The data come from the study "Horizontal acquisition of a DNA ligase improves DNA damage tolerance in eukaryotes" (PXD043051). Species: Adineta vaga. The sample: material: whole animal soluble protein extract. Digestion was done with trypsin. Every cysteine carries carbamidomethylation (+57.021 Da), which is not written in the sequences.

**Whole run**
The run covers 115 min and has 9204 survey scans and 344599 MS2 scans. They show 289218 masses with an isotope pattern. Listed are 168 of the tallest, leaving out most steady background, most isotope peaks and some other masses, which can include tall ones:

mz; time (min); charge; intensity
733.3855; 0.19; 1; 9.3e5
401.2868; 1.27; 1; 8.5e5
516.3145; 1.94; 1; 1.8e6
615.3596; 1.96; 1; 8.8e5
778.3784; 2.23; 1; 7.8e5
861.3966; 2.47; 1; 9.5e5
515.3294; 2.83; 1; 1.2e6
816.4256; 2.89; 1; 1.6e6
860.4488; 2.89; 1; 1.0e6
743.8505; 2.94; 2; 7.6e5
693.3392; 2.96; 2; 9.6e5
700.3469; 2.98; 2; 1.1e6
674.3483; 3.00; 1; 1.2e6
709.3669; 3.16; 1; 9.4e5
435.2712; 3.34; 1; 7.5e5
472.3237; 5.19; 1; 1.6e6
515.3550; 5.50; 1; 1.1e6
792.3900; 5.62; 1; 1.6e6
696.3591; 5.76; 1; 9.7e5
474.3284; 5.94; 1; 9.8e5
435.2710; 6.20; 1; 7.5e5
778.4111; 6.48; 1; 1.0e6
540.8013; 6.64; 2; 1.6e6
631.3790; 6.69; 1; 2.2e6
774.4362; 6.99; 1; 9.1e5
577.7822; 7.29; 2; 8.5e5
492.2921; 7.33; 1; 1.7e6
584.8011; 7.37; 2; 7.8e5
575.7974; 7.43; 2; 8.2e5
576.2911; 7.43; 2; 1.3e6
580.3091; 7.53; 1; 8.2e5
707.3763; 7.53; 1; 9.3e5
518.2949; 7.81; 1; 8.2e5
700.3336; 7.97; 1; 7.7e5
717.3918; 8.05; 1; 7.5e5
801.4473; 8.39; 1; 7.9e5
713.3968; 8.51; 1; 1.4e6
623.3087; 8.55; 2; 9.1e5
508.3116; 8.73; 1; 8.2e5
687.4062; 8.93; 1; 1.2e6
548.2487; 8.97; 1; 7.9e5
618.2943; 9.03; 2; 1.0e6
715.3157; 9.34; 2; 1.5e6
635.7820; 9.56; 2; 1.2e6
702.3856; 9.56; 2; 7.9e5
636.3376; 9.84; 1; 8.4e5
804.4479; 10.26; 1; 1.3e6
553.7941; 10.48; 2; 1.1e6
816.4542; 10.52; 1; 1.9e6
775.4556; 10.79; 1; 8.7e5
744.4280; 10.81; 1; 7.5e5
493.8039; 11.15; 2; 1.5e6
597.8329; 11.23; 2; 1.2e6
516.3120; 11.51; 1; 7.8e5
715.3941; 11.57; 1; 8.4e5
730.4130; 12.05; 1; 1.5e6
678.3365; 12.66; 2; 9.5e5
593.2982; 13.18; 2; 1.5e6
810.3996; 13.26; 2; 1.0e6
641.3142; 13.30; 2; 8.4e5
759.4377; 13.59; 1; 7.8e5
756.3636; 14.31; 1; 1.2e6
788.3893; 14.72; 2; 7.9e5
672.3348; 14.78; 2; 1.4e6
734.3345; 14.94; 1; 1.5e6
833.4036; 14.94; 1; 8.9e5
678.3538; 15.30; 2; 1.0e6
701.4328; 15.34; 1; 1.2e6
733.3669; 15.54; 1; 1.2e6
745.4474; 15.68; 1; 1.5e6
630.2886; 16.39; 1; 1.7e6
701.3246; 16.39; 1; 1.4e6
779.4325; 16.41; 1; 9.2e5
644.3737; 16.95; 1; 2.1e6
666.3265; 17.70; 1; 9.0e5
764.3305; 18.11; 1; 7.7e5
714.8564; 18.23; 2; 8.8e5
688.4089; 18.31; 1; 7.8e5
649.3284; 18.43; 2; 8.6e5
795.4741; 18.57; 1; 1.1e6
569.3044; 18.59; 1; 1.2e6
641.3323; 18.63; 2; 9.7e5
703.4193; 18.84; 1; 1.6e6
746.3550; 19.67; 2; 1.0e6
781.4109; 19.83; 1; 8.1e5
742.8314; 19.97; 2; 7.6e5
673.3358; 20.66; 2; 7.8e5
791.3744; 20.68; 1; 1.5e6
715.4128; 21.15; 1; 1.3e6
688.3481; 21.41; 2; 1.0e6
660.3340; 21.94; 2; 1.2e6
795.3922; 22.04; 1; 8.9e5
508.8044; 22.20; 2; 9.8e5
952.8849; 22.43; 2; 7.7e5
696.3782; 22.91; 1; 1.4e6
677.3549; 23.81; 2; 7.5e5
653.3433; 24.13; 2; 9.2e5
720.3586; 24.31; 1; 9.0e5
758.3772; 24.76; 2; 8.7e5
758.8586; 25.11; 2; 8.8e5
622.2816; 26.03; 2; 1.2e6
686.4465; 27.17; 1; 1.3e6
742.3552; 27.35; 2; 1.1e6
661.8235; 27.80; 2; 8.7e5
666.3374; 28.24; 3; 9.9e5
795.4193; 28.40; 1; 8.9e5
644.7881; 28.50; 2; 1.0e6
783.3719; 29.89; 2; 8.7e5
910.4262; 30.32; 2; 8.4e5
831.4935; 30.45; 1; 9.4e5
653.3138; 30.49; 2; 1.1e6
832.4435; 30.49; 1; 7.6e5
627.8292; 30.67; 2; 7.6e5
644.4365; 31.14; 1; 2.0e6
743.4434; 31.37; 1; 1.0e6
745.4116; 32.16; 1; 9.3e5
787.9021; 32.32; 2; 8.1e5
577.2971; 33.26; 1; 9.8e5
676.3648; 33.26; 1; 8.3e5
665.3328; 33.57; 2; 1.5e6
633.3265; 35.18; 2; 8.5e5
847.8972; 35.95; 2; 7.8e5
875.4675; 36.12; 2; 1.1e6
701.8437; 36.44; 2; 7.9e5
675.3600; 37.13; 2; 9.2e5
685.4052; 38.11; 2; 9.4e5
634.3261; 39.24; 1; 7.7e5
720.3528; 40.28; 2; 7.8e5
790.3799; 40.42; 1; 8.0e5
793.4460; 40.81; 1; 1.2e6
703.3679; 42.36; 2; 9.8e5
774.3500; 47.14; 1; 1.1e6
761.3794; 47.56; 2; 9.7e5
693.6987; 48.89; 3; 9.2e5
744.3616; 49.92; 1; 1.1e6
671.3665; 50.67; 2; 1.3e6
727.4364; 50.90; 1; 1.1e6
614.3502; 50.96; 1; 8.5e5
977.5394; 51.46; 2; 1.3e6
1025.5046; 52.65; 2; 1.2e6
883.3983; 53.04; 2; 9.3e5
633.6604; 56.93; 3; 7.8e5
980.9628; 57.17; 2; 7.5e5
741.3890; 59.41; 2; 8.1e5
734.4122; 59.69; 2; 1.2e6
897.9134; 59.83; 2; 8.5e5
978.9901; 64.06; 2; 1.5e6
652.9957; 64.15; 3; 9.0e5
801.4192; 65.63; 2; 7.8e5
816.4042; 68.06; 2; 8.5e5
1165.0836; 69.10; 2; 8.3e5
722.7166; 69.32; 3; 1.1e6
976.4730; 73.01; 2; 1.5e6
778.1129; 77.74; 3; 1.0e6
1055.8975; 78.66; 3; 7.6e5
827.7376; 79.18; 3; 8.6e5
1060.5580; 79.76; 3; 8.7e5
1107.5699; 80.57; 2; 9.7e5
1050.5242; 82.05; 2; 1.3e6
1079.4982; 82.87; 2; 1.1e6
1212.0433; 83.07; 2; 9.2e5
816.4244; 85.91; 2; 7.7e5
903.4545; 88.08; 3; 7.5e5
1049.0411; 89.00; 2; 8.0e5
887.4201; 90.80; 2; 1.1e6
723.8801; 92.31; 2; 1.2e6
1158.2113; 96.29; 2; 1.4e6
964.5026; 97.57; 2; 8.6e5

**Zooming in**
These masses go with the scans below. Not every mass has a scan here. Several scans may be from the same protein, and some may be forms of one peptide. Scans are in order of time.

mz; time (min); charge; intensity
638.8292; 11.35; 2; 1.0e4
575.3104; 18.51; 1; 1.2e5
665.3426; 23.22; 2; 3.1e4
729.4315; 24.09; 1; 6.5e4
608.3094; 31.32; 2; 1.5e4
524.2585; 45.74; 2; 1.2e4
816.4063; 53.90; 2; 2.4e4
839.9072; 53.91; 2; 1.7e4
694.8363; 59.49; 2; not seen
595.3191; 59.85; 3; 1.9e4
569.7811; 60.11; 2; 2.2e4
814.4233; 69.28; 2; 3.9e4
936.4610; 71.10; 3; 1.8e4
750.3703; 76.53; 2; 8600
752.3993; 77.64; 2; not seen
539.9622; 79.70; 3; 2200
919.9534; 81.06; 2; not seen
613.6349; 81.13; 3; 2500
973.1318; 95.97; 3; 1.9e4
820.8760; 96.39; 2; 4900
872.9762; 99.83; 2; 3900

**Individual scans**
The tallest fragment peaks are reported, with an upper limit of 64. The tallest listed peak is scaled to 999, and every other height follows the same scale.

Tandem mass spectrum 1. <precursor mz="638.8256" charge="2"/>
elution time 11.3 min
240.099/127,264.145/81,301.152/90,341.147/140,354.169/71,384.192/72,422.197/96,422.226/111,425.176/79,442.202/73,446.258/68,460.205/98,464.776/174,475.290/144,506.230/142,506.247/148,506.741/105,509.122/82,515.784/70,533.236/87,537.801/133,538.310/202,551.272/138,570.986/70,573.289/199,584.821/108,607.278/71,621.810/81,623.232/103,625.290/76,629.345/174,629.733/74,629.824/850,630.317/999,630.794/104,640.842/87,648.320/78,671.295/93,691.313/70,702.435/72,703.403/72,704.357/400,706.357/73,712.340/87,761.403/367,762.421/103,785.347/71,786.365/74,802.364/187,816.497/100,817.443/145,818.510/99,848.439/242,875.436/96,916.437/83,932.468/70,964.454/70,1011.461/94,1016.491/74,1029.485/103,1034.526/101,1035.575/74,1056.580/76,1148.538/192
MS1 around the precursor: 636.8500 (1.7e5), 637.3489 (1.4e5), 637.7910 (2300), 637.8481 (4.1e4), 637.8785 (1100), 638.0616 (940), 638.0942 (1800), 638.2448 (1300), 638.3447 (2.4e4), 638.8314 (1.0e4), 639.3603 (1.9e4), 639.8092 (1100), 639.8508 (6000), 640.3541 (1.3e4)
Fragment annotation:
mz,ion
460.205,b4
475.290,y4
506.247,b9-H2O++
506.741,b9-NH3++
573.289,b5
629.824,p-H2O++
630.317,p-NH3++
704.357,y6
802.364,b7
817.443,y7
1011.461,b9-H2O
1016.491,y9-NH3
1029.485,b9
1148.538,y10
Sequences that fit:
1. KDSEINDLNTK - 0.99
Protein: Uncharacterized protein (EDS130_LOCUS14748, A0A814GLW8, Adineta ricciae)

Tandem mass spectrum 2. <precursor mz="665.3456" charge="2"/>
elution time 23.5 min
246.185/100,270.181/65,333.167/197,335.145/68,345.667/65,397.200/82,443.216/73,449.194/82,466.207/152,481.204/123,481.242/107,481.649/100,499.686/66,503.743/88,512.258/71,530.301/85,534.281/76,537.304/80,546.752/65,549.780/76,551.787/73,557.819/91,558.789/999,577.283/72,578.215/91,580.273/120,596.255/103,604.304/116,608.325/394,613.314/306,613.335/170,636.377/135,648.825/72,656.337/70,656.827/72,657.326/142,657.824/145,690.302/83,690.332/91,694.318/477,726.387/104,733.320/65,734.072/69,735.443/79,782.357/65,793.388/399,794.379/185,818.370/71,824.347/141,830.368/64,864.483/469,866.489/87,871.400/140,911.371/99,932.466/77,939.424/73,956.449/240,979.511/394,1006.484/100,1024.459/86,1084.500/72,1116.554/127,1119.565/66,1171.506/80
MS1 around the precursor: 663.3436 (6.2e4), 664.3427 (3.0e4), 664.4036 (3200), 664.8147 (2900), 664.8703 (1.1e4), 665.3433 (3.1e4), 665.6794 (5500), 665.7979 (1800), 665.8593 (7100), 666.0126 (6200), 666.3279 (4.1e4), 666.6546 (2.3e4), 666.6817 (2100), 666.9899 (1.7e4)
Fragment annotation:
mz,ion
246.185,y2
333.167,b3-H2O
397.200,b7++
443.216,internal DEVV
466.207,b4
481.204,internal VHDE
537.304,y4
549.780,y9-H2O++
558.789,y9++
578.215,b5-NH3
608.325,y10++
636.377,y5
656.337,p-H2O++
656.827,p-NH3++
694.318,b6
735.443,y6
793.388,b7
864.483,y7
939.424,b8-NH3
956.449,b8
979.511,y8
1084.500,b9
Sequences that fit:
1. NVHDEVVYQVK - 0.99
Protein: a variant or close relative of beta-mannosidase (BJG266_LOCUS3283, A0A813QEU1, Adineta steineri)

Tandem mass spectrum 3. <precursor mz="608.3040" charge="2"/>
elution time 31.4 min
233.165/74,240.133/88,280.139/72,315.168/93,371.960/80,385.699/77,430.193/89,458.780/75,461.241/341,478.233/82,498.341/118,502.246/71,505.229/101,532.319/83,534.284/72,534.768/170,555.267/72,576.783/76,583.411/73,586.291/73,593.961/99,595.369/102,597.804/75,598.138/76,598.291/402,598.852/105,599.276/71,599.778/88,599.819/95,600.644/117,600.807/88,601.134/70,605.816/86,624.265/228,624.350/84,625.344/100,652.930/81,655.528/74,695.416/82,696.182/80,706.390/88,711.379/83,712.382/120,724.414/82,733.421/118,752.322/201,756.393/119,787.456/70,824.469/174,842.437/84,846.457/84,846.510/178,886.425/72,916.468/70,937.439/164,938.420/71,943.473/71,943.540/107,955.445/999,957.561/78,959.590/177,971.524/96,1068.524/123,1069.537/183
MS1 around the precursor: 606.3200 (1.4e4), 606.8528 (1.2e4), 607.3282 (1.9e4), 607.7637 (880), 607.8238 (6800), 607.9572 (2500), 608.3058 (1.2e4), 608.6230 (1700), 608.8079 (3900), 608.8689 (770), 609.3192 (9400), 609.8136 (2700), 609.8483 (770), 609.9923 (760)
Fragment annotation:
mz,ion
233.165,a2
315.168,y3-NH3
461.241,y4
478.233,y8++
505.229,b4
534.768,y9++
598.291,y5
711.379,y6
937.439,y8-H2O
938.420,y8-NH3
955.445,y8
1068.524,y9
Sequences that fit:
1. FLDELHEQGK - 0.99
Protein: beta-mannosidase (BJG266_LOCUS3283, A0A813QEU1, Adineta steineri)

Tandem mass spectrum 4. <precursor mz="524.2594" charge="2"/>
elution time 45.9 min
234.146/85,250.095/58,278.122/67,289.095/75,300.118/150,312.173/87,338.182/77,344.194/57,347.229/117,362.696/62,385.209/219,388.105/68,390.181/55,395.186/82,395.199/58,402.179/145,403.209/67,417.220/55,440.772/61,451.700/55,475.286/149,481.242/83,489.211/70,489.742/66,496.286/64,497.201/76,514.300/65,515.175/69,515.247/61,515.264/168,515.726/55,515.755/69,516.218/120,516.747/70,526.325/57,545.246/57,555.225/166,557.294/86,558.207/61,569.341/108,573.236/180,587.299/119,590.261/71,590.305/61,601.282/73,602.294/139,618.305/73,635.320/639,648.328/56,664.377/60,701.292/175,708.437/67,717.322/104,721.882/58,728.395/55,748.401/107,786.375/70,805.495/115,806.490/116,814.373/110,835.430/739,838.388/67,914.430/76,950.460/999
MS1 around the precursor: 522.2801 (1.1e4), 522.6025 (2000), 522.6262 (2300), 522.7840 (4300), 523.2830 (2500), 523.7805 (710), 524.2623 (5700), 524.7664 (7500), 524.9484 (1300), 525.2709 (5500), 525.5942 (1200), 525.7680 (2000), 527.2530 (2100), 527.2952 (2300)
Fragment annotation:
mz,ion
234.146,y2
289.095,internal CQ
300.118,b3
347.229,y3
395.199,b4-H2O
402.179,internal LCQ
475.286,y4
489.211,internal SLCQ
515.247,p-H2O++
515.264,internal LCQL
515.755,p-NH3++
555.225,b5-H2O
573.236,b5
635.320,y5
701.292,b6
748.401,y6
814.373,b7
835.430,y7
950.460,y8
Sequences that fit:
1. PDSLCQLSK - 0.99
Protein: Uncharacterized protein (EDS130_LOCUS17651, A0A814KXG7, Adineta ricciae)

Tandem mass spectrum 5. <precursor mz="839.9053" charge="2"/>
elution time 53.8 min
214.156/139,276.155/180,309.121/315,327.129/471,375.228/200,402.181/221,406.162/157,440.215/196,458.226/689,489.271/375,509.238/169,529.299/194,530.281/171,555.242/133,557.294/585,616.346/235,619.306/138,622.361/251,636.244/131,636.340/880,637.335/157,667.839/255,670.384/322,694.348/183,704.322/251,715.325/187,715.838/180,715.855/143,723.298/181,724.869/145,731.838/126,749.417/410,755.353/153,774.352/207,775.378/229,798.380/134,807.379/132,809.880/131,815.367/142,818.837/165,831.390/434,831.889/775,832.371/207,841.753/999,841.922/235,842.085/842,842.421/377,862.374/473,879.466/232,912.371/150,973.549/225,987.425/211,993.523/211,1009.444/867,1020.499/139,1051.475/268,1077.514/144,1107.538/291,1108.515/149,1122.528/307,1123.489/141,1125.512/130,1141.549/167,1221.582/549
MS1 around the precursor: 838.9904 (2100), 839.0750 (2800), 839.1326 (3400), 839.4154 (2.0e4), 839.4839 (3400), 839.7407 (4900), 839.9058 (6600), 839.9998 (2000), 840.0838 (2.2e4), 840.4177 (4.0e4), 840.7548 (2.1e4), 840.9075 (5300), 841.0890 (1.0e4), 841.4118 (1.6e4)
Fragment annotation:
mz,ion
276.155,y2
327.129,b3-H2O
375.228,y3
440.215,b4-H2O
458.226,b4
489.271,y4
555.242,b5-NH3
619.306,y5-NH3
636.340,y5
667.839,y11++
715.855,y12-H2O++
724.869,y12++
749.417,y6
775.378,y13++
831.390,p-NH3++
831.889,p-NH3++ M+1
912.371,b8-H2O
1107.538,y9
1221.582,y10
Sequences that fit:
1. ETNLNDNELFNVEK - 0.99
Protein: Selenide, water dikinase (XAT740_LOCUS25701, A0A814ZBV9, Adineta ricciae)

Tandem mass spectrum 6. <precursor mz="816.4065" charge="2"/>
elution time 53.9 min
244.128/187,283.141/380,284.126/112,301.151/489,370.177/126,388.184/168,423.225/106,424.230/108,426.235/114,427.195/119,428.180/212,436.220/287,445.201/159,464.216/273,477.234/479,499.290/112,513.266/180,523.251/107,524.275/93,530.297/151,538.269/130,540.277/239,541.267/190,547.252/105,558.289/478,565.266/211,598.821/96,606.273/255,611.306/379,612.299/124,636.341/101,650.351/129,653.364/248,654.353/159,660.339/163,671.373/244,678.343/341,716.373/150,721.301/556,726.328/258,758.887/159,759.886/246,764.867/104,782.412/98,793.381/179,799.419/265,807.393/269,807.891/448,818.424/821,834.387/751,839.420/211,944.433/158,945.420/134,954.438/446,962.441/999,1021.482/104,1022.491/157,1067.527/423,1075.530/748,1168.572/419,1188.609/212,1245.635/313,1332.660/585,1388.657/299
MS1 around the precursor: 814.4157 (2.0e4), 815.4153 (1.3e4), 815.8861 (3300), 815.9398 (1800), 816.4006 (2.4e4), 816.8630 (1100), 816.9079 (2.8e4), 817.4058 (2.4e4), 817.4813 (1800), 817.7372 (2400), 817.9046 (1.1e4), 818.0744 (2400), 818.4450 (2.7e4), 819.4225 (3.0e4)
Fragment annotation:
mz,ion
244.128,b2
283.141,b3-H2O
284.126,b3-NH3
301.151,b3
388.184,b7-H2O++
423.225,y3
436.220,a4
464.216,b4
524.275,y4
547.252,b5-H2O
565.266,b5
611.306,y5
650.351,a6
660.339,b6-H2O
678.343,b6
726.328,y6
758.887,y13++
793.381,b7
807.393,p-H2O++
807.891,p-NH3++
839.420,y7
954.438,y8
1021.482,b9
1067.527,y9
1168.572,y10
1388.657,y12
Sequences that fit:
1. DKGYTIDIDSTFEK - 0.90
Protein: beta-mannosidase (BJG266_LOCUS3283, A0A813QEU1, Adineta steineri)

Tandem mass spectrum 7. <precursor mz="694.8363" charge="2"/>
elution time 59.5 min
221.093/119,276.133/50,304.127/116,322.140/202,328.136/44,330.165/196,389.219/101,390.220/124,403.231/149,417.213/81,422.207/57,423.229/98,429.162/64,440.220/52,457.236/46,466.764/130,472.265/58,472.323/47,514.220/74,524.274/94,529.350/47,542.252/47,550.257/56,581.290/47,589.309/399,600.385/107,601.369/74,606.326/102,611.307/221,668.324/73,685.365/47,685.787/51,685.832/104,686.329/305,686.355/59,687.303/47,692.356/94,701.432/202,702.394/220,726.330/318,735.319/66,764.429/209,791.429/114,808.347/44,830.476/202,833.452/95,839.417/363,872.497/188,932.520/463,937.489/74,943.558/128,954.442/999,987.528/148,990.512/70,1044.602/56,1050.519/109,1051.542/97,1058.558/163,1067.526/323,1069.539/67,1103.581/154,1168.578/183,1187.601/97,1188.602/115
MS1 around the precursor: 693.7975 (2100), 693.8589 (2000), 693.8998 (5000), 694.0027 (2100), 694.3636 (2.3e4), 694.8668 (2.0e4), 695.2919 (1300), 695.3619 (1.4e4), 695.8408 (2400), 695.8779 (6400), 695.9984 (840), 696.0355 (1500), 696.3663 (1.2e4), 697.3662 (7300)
Compared with scan 6, the neutral mass is about 243.14 Da lighter. Recurring here: that scan's y3, y4, y5, y6, y7, y8, y9 and y10.
Fragment annotation:
mz,ion
221.093,b2
304.127,b3-H2O
322.140,b3
330.165,internal TID
417.213,b4-H2O
423.229,y3
524.274,y4
550.257,b5
611.307,y5
685.832,p-H2O++
686.329,p-NH3++
726.330,y6
839.417,y7
954.442,y8
1050.519,y9-NH3
1067.526,y9
1168.578,y10
Sequences that fit:
1. GYTIDIDSTFEK - 0.99
Protein: beta-mannosidase (BJG266_LOCUS3283, A0A813QEU1, Adineta steineri)

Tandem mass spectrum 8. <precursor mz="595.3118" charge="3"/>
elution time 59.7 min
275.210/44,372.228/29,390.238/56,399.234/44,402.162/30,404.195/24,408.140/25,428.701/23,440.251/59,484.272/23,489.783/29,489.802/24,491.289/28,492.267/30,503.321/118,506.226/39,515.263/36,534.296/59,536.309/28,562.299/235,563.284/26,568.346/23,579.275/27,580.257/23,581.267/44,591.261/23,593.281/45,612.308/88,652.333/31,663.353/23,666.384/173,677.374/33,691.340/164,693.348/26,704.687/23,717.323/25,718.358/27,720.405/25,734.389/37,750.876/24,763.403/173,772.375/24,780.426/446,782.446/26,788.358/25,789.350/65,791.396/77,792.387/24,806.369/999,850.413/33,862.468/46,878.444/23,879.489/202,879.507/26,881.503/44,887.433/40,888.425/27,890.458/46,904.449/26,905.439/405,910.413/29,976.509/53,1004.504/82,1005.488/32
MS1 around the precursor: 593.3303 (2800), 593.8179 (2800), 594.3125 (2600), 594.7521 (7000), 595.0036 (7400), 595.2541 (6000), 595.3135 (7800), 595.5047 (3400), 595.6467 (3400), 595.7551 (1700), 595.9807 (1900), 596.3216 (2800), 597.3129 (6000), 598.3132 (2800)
Fragment annotation:
mz,ion
275.210,y2
372.228,y3-H2O
390.238,y3
399.234,b3
408.140,internal YED
440.251,y7++
489.783,y8++
503.321,y4
506.226,internal NYLD
562.299,b4
666.384,y5
691.340,b5
693.348,y11++
763.403,y6-NH3
780.426,y6
788.358,b6-H2O
789.350,b6-NH3
806.369,b6
862.468,y7-NH3
879.489,y7
887.433,b7-H2O
888.425,b7-NH3
905.439,b7
976.509,a8
1004.504,b8
Sequences that fit:
1. RELYEDVVNYLDKK - 0.99
Protein: beta-mannosidase (BJG266_LOCUS3283, A0A813QEU1, Adineta steineri)

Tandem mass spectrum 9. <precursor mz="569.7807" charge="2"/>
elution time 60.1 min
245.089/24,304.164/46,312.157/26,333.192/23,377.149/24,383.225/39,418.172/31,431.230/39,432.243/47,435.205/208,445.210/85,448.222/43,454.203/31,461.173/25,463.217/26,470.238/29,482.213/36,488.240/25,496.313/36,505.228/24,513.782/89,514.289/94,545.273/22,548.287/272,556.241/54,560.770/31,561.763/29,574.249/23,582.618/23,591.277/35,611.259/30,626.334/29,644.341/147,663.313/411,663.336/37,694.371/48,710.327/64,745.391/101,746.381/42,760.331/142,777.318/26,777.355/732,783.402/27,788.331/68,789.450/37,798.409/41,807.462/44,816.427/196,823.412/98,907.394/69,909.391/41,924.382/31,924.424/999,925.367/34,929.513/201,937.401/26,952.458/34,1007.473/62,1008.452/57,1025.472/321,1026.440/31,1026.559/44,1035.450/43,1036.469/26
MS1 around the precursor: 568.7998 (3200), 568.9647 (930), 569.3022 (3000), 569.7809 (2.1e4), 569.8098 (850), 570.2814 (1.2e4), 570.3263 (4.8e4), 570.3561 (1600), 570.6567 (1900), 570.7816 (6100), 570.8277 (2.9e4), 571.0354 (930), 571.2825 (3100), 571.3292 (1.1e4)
Fragment annotation:
mz,ion
304.164,y2
377.149,internal FND
418.172,y3-NH3
435.205,y3
454.203,y7-NH3++
548.287,y4
574.249,b5-NH3
591.277,b5
663.313,y5
760.331,y6-NH3
777.355,y6
907.394,y7-NH3
924.424,y7
1008.452,y8-NH3
1025.472,y8
Sequences that fit:
1. LTFNDLMER - 0.99
Protein: a variant or close relative of beta-mannosidase (BJG266_LOCUS3283, A0A813QEU1, Adineta steineri)
Likely interfering peptide: LPIATPVDWK (2+, m/z 570.33): y2 333.192, y3 448.222, b5 496.313, y5 644.341, y6 745.391, b8 807.462, y7 816.427, y8 929.513, y9 1026.559

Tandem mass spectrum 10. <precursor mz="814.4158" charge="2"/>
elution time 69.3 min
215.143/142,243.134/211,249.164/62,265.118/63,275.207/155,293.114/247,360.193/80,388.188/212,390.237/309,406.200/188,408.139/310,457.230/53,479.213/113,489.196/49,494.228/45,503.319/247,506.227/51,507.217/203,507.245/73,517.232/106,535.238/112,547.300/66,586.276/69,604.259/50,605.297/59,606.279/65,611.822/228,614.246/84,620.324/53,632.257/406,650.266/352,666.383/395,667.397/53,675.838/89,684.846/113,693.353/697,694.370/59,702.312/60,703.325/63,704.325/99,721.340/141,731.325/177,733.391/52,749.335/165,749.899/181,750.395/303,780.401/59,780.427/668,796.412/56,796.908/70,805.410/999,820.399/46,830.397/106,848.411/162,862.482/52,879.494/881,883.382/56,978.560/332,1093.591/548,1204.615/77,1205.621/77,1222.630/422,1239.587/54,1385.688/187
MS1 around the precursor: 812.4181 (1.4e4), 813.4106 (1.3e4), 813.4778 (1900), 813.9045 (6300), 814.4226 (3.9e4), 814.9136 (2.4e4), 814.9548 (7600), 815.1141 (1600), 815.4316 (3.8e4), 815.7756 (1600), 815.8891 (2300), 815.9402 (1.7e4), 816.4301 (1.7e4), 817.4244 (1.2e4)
Relative to scan 8, the neutral mass is about 156.10 Da lighter. Shared peaks include that scan's y2, y3, y4, y5, y6, y7 and y11++. Shifted by that mass: scan 8's b3 to 243.134 (b2 here), b4 to 406.200 (b3 here), b5 to 535.238 (b4 here), b6 to 650.266 (b5 here), b7 to 749.335 (b6 here).
Fragment annotation:
mz,ion
215.143,a2
243.134,b2
265.118,internal YE-CO
275.207,y2
293.114,internal YE
388.188,b3-H2O
390.237,y3
406.200,b3
408.139,internal YED
503.319,y4
506.227,internal NYLD
507.245,a4
517.232,b4-H2O
535.238,b4
547.300,y9++
611.822,y10++
632.257,b5-H2O
650.266,b5
666.383,y5
684.846,y11-NH3++
693.353,y11++
721.340,a6
731.325,b6-H2O
749.335,b6
749.899,y12++
750.395,y12++ M+1
780.427,y6
805.410,p-H2O++
830.397,b7-H2O
848.411,b7
879.494,y7
978.560,y8
1093.591,y9
1204.615,y10-H2O
1205.621,y10-NH3
1222.630,y10
1385.688,y11
Sequences that fit:
1. ELYEDVVNYLDKK - 0.99
Protein: beta-mannosidase (BJG266_LOCUS3283, A0A813QEU1, Adineta steineri)

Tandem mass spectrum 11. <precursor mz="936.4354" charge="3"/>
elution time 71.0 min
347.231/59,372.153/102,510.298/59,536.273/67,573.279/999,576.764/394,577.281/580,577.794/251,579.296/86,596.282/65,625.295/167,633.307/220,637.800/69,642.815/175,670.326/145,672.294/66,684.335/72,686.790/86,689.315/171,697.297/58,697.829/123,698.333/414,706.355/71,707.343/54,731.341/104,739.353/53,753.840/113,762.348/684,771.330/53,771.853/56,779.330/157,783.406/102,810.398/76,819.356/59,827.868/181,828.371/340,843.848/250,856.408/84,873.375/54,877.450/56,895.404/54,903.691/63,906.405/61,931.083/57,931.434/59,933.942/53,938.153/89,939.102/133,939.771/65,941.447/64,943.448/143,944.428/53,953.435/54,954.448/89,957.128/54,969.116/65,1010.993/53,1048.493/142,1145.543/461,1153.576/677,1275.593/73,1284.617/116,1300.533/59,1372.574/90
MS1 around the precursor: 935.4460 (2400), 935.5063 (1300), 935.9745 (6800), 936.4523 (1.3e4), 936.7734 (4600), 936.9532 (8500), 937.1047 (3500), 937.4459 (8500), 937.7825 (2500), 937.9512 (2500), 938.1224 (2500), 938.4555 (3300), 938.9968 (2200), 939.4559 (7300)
Fragment annotation:
mz,ion
347.231,y3
510.298,y4
576.764,b10++
577.281,y9++
633.307,b11++
642.815,y10++
670.326,y5
689.315,b12-NH3++
697.829,b12++
698.333,y11-H2O++
707.343,y11++
739.353,b6
753.840,b13-NH3++
762.348,b13++
771.853,y12++
783.406,y6
810.398,b7
819.356,b14-NH3++
827.868,b14++
828.371,b14++ M+1
933.942,y15-NH3++
943.448,y7
1153.576,y9
1284.617,y10
Sequences that fit:
1. LQSCHLANNNIEEMPLCLCYLSK - 0.99
Protein: Uncharacterized protein (EDS130_LOCUS17651, A0A814KXG7, Adineta ricciae)

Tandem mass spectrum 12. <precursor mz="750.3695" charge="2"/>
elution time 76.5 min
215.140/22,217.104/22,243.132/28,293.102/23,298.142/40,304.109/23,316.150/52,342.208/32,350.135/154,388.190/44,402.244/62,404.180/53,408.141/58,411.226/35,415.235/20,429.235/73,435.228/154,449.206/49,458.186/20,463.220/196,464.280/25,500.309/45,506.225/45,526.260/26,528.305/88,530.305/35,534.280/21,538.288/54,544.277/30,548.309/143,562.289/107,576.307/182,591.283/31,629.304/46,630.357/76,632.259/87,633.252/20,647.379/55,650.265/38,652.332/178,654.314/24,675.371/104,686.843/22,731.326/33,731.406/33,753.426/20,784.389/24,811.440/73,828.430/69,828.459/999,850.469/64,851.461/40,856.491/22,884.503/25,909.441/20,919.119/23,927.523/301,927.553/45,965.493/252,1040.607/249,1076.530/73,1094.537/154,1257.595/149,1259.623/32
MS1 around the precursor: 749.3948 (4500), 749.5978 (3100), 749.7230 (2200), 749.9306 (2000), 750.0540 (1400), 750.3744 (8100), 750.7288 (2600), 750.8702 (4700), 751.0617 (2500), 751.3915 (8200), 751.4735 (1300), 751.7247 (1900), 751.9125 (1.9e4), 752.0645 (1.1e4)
Relative to scan 10, this peptide measures about 128.09 Da lighter. The peaks in common include scan 10's b2 and b5. Shifted by that mass: scan 10's y5 to 538.288 (y4 here), y6 to 652.332 (y5 here), y8 to 850.469 (y7 here), y9 to 965.493 (y8 here), y10 to 1094.537 (y9 here).
Fragment annotation:
mz,ion
215.140,a2
243.132,b2
388.190,b3-H2O
408.141,internal YED
506.225,internal NYLD
538.288,y4
629.304,y10++
632.259,b5-H2O
650.265,b5
652.332,y5
731.326,b6-H2O
850.469,y7
965.493,y8
1076.530,y9-H2O
1094.537,y9
1257.595,y10
Sequences that fit:
1. ELYEDVVNYLDK - 0.99
Protein: beta-mannosidase (BJG266_LOCUS3283, A0A813QEU1, Adineta steineri)

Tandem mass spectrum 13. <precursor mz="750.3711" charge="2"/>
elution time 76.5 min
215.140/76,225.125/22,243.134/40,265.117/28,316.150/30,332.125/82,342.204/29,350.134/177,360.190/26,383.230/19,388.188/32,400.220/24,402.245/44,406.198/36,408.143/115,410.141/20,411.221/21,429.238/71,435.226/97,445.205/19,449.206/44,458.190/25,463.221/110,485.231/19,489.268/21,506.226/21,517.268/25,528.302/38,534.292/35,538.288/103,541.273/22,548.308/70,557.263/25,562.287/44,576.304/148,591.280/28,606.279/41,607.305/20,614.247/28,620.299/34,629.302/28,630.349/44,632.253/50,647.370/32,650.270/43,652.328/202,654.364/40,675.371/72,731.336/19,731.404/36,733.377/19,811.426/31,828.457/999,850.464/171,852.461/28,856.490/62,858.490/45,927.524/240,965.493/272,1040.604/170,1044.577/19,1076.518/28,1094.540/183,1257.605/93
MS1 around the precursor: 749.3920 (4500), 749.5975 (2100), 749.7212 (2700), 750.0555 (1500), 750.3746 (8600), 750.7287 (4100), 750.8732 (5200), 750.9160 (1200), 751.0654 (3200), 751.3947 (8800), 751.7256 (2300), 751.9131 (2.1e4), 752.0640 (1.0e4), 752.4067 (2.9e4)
The same precursor as scan 12 and at about the same time. The peaks in common include scan 12's b5, y4, y5, y7, y8, y9, y10 and y10++.
Fragment annotation:
mz,ion
215.140,a2
225.125,b2-H2O
243.134,b2
388.188,b3-H2O
406.198,b3
408.143,internal YED
506.226,internal NYLD
538.288,y4
620.299,y10-H2O++
629.302,y10++
632.253,b5-H2O
650.270,b5
652.328,y5
731.336,b6-H2O
733.377,y6-H2O
850.464,y7
965.493,y8
1076.518,y9-H2O
1094.540,y9
1257.605,y10
Sequences that fit:
1. ELYEDVVNYLDK - 0.99
Protein: beta-mannosidase (BJG266_LOCUS3283, A0A813QEU1, Adineta steineri)

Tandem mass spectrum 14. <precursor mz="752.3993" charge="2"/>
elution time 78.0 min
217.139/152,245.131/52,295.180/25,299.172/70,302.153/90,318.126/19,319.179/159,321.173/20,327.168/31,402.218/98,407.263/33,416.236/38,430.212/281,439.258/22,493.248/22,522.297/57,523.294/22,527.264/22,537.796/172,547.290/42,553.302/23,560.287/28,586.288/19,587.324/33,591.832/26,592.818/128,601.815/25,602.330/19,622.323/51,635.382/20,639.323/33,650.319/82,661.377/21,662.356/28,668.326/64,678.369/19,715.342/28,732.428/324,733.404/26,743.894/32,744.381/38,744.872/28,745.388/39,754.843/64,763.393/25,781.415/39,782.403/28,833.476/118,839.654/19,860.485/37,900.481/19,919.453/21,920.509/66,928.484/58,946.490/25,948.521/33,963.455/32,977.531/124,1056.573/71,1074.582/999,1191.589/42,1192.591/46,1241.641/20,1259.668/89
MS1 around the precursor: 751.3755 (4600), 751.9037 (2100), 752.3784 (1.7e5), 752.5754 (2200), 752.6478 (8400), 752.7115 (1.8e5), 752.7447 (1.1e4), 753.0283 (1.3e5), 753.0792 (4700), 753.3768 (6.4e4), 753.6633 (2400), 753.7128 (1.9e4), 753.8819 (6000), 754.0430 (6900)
Fragment annotation:
mz,ion
217.139,a2
245.131,b2
299.172,internal LGQ
302.153,b3
402.218,a4
407.263,y3
430.212,b4
439.258,internal PLDL
522.297,y4
527.264,b5
537.796,y10++
592.818,y11-H2O++
635.382,y5
678.369,y13-NH3++
732.428,y6
833.476,y7
920.509,y8
977.531,y9
1056.573,y10-H2O
1074.582,y10
1241.641,y12-H2O
1259.668,y12
Sequences that fit:
1. MLGQPGSTPLDLFK - 0.99
Protein: beta-mannosidase (BJG266_LOCUS3283, A0A813QEU1, Adineta steineri)

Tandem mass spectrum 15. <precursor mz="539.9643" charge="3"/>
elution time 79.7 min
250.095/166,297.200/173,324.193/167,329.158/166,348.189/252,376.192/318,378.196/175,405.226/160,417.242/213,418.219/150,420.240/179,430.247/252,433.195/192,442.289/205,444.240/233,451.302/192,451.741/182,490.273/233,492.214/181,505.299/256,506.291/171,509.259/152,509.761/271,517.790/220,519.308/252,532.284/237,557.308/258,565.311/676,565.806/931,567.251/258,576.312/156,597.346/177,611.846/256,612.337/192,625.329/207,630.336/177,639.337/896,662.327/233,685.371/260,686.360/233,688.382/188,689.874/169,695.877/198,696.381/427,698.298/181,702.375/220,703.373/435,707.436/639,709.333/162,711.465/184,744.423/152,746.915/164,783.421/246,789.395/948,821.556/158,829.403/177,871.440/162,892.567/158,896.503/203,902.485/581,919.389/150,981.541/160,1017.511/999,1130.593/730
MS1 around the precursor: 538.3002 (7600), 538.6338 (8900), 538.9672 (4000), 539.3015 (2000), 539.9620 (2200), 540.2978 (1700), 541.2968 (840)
Fragment annotation:
mz,ion
324.193,b3-NH3
451.741,y7++
509.259,y8++
565.311,y4
565.806,y9++
630.336,y10-H2O++
639.337,y10++
695.877,y11++
702.375,y5
789.395,y6
902.485,y7
1017.511,y8
1130.593,y9
Sequences that fit:
1. NLLFLDLSHNYIR - 0.99
Protein: Uncharacterized protein (EDS130_LOCUS17651, A0A814KXG7, Adineta ricciae)

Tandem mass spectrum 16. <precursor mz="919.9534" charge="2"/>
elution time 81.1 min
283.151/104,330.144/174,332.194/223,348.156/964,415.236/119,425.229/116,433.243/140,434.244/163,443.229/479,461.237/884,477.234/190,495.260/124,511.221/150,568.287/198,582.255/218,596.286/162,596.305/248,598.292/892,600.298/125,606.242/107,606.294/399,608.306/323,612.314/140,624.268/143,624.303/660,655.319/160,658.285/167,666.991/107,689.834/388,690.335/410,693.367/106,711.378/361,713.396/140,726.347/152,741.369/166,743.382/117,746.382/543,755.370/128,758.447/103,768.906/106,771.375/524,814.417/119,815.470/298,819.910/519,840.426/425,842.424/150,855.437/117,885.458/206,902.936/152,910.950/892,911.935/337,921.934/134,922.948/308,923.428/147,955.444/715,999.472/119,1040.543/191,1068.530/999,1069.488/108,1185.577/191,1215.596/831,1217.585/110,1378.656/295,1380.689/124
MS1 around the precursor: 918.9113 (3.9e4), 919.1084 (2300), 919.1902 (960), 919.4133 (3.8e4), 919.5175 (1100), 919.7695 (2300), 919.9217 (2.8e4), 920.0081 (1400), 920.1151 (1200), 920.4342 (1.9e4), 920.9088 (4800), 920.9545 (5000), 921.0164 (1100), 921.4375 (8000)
Against scan 3, the neutral mass is about 623.30 Da heavier. The peaks in common include scan 3's y5, y6, y8 and y9.
Fragment annotation:
mz,ion
330.144,b3-H2O
332.194,y3
348.156,b3
433.243,a4
443.229,b4-H2O
461.237,b4
495.260,internal AFLY
596.305,a5
598.292,y5
606.294,b5-H2O
608.306,y10++
624.303,b5
689.834,b11++
690.335,b11++ M+1
693.367,y6-H2O
711.378,y6
746.382,y12++
771.375,b6
819.910,y13++
840.426,y7
855.437,y14++
910.950,p-H2O++
955.444,y8
999.472,b8
1068.530,y9
1215.596,y10
1378.656,b11
Sequences that fit:
1. EAFLYFLDELHEQGK - 0.99
Protein: beta-mannosidase (BJG266_LOCUS3283, A0A813QEU1, Adineta steineri)

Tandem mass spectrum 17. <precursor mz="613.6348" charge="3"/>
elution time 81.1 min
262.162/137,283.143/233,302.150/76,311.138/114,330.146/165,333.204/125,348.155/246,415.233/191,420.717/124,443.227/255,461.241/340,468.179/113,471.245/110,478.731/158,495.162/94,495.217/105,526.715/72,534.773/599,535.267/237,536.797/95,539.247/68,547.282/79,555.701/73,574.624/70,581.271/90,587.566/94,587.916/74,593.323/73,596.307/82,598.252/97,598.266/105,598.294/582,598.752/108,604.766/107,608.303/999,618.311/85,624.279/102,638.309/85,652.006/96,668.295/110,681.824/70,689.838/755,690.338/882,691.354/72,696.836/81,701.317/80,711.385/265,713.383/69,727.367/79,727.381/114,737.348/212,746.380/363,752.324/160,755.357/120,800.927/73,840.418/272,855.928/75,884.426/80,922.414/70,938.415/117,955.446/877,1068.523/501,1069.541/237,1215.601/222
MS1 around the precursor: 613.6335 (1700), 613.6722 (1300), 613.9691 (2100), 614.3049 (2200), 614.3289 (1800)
The same neutral mass as scan 16, at another charge and at about the same time. The peaks in common include scan 16's y5, y6, y7, y8, y9, y10, y10++ and y12++.
Fragment annotation:
mz,ion
283.143,internal YF-CO
311.138,internal YF
330.146,b3-H2O
348.155,b3
420.717,y7++
443.227,b4-H2O
461.241,b4
471.245,internal LDEL
495.217,internal DELH
534.773,y9++
539.247,internal YFLD
581.271,y5-NH3
598.294,y5
608.303,y10++
689.838,b11++
690.338,b11++ M+1
711.385,y6
746.380,y12++
840.418,y7
938.415,y8-NH3
955.446,y8
1068.523,y9
1215.601,y10
Sequences that fit:
1. EAFLYFLDELHEQGK - 0.99
Protein: beta-mannosidase (BJG266_LOCUS3283, A0A813QEU1, Adineta steineri)

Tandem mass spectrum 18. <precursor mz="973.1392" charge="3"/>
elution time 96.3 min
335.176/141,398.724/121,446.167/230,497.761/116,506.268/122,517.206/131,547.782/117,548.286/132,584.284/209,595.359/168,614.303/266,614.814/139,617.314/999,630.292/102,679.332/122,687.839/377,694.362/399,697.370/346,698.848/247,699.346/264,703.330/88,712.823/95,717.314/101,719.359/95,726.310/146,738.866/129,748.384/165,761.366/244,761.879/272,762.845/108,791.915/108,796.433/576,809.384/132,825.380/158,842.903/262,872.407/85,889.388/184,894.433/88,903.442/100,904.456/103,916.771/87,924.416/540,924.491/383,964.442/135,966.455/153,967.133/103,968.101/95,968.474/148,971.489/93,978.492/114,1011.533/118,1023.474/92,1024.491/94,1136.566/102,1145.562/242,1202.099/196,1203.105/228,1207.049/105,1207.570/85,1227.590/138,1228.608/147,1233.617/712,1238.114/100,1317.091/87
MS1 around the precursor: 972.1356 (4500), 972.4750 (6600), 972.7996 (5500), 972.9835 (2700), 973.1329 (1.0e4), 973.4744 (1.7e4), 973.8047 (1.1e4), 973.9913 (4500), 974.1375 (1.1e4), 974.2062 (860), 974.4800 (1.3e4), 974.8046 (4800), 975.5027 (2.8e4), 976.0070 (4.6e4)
Fragment annotation:
mz,ion
335.176,y3
398.724,b7++
497.761,b9-NH3++
506.268,b9++
547.782,b10-H2O++
548.286,b10-NH3++
584.284,b5
614.303,b11++
617.314,y11++
679.332,b12-NH3++
687.839,b12++
694.362,y6
697.370,b6
698.848,y12++
699.346,y12++ M+1
761.366,b13++
796.433,b7
809.384,y7
842.903,b14++
894.433,y15-H2O++
903.442,y15++
924.416,y8
924.491,b8
967.133,p-H2O+++
1011.533,b9
1023.474,y9
1136.566,y10
1227.590,b11
1233.617,y11
Sequences that fit:
1. HGELFLVQSTDFFYPLVDDPYVMGK - 0.99
Protein: Selenide, water dikinase (XAT740_LOCUS25701, A0A814ZBV9, Adineta ricciae)

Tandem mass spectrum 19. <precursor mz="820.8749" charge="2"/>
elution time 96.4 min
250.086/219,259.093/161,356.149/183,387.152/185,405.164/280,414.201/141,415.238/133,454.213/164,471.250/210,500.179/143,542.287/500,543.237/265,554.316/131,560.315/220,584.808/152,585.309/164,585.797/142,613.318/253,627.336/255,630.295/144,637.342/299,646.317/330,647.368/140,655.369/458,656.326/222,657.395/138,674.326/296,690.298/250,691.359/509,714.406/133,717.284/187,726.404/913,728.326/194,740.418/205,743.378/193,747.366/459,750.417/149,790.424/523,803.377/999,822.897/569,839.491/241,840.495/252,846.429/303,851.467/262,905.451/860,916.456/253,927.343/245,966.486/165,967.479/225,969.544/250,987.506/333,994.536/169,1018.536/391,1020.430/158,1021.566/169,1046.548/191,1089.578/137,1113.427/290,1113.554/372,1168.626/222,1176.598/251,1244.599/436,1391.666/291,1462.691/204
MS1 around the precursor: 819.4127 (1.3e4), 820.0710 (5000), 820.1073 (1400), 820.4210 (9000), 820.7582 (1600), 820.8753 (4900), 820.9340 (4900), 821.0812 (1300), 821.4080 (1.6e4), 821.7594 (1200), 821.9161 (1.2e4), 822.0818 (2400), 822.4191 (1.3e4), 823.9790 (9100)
Fragment annotation:
mz,ion
250.086,y2
415.238,b4
714.406,b6
851.467,b7
927.343,y7
966.486,b8
1113.427,y8
1113.554,b9
1244.599,b10
1391.666,b11
1462.691,b12
Sequences that fit:
1. LGIMLWHDFMFAC - 0.99
Protein: beta-mannosidase (BJG266_LOCUS3283, A0A813QEU1, Adineta steineri)

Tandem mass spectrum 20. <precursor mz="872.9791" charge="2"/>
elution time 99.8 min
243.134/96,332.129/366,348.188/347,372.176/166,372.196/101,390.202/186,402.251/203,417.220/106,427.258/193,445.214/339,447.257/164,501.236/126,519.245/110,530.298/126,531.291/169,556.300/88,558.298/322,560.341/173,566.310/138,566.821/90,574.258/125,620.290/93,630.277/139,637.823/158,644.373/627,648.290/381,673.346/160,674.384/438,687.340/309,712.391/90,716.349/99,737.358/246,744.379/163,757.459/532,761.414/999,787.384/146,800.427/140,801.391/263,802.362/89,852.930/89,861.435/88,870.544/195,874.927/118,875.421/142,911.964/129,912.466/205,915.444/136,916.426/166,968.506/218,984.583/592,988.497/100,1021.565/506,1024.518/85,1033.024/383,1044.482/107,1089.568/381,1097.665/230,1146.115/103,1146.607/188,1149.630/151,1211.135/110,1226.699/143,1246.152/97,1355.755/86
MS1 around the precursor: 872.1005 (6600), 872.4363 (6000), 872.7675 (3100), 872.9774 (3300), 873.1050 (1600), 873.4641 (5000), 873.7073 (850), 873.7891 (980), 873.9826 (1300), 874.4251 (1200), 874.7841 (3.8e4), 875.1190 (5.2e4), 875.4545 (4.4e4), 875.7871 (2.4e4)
Fragment annotation:
mz,ion
372.176,internal LEE
372.196,b3-H2O
390.202,b3
402.251,y3
427.258,y7-NH3++
501.236,b4-H2O
519.245,b4
531.291,y4
620.290,a5
630.277,b5-H2O
644.373,y5
648.290,b5
757.459,y6
870.544,y7
875.421,b7
984.583,y8
988.497,b8
1097.665,y9
1226.699,y10
1355.755,y11
Sequences that fit:
1. EFLEEINLILENLR - 0.99
Protein: Selenide, water dikinase (XAT740_LOCUS25701, A0A814ZBV9, Adineta ricciae)

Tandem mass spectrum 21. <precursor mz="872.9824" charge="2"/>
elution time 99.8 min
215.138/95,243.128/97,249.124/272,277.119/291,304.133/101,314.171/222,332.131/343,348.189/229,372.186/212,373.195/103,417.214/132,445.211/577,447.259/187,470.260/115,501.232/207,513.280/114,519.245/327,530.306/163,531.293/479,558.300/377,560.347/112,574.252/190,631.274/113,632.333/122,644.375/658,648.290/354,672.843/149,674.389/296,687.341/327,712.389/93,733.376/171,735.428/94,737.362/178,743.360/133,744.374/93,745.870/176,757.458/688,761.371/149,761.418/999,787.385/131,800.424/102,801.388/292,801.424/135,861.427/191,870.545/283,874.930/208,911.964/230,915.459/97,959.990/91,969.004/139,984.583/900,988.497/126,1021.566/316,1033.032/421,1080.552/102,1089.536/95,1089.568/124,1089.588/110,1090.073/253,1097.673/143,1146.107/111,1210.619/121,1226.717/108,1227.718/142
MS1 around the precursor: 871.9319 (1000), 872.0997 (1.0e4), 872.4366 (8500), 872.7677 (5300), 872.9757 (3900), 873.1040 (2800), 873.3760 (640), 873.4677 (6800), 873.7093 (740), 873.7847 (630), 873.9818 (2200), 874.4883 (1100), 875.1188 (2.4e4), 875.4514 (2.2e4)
The same precursor as scan 20 and at about the same time. Shared peaks include scan 20's b8, y4, y5, y6, y7, y8, y9 and y10.
Fragment annotation:
mz,ion
249.124,a2
277.119,b2
470.260,internal EINL
501.232,b4-H2O
513.280,y4-H2O
519.245,b4
531.293,y4
644.375,y5
648.290,b5
733.376,a6
743.360,b6-H2O
757.458,y6
761.371,b6
870.545,y7
984.583,y8
988.497,b8
1097.673,y9
1226.717,y10
1227.718,y10 M+1
Sequences that fit:
1. EFLEEINLILENLR - 0.99
Protein: Selenide, water dikinase (XAT740_LOCUS25701, A0A814ZBV9, Adineta ricciae)

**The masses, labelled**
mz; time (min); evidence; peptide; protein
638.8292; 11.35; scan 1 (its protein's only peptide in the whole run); KDSEINDLNTK; Uncharacterized protein (A0A814GLW8) (rests on one peptide)
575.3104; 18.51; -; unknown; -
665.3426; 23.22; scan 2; NVHDEVVYQVK; a variant or close relative of beta-mannosidase (A0A813QEU1)
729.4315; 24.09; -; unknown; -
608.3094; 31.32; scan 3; FLDELHEQGK; beta-mannosidase (A0A813QEU1)
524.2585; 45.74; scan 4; PDSLCQLSK; Uncharacterized protein (A0A814KXG7)
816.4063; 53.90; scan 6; DKGYTIDIDSTFEK; beta-mannosidase (A0A813QEU1)
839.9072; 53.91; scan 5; ETNLNDNELFNVEK; Selenide, water dikinase (A0A814ZBV9)
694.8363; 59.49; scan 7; GYTIDIDSTFEK; beta-mannosidase (A0A813QEU1)
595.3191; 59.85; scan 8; RELYEDVVNYLDKK; beta-mannosidase (A0A813QEU1)
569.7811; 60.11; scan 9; LTFNDLMER; a variant or close relative of beta-mannosidase (A0A813QEU1)
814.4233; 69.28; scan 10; ELYEDVVNYLDKK; beta-mannosidase (A0A813QEU1)
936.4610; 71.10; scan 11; LQSCHLANNNIEEMPLCLCYLSK; Uncharacterized protein (A0A814KXG7)
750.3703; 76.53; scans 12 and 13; ELYEDVVNYLDK; beta-mannosidase (A0A813QEU1)
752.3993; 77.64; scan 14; MLGQPGSTPLDLFK; beta-mannosidase (A0A813QEU1)
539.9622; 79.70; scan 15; NLLFLDLSHNYIR; Uncharacterized protein (A0A814KXG7)
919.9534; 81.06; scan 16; EAFLYFLDELHEQGK; beta-mannosidase (A0A813QEU1)
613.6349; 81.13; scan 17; EAFLYFLDELHEQGK; beta-mannosidase (A0A813QEU1)
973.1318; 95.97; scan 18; HGELFLVQSTDFFYPLVDDPYVMGK; Selenide, water dikinase (A0A814ZBV9)
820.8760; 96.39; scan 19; LGIMLWHDFMFAC; beta-mannosidase (A0A813QEU1)
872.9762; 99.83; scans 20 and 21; EFLEEINLILENLR; Selenide, water dikinase (A0A814ZBV9)

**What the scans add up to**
- Scans 2, 3, 6, 7, 8, 9, 10, 12, 13, 14, 16, 17 and 19: 11 peptides of beta-mannosidase (BJG266_LOCUS3283, A0A813QEU1, Adineta steineri) or of its close relatives.
- Scans 4, 11 and 15: 3 peptides of Uncharacterized protein (EDS130_LOCUS17651, A0A814KXG7, Adineta ricciae). These scans cover residues 146-181 and 207-215 of its 277 residues.
- Scans 5, 18, 20 and 21: 3 peptides of Selenide, water dikinase (XAT740_LOCUS25701, A0A814ZBV9, Adineta ricciae). These scans cover residues 135-162 and 419-443 of its 724 residues.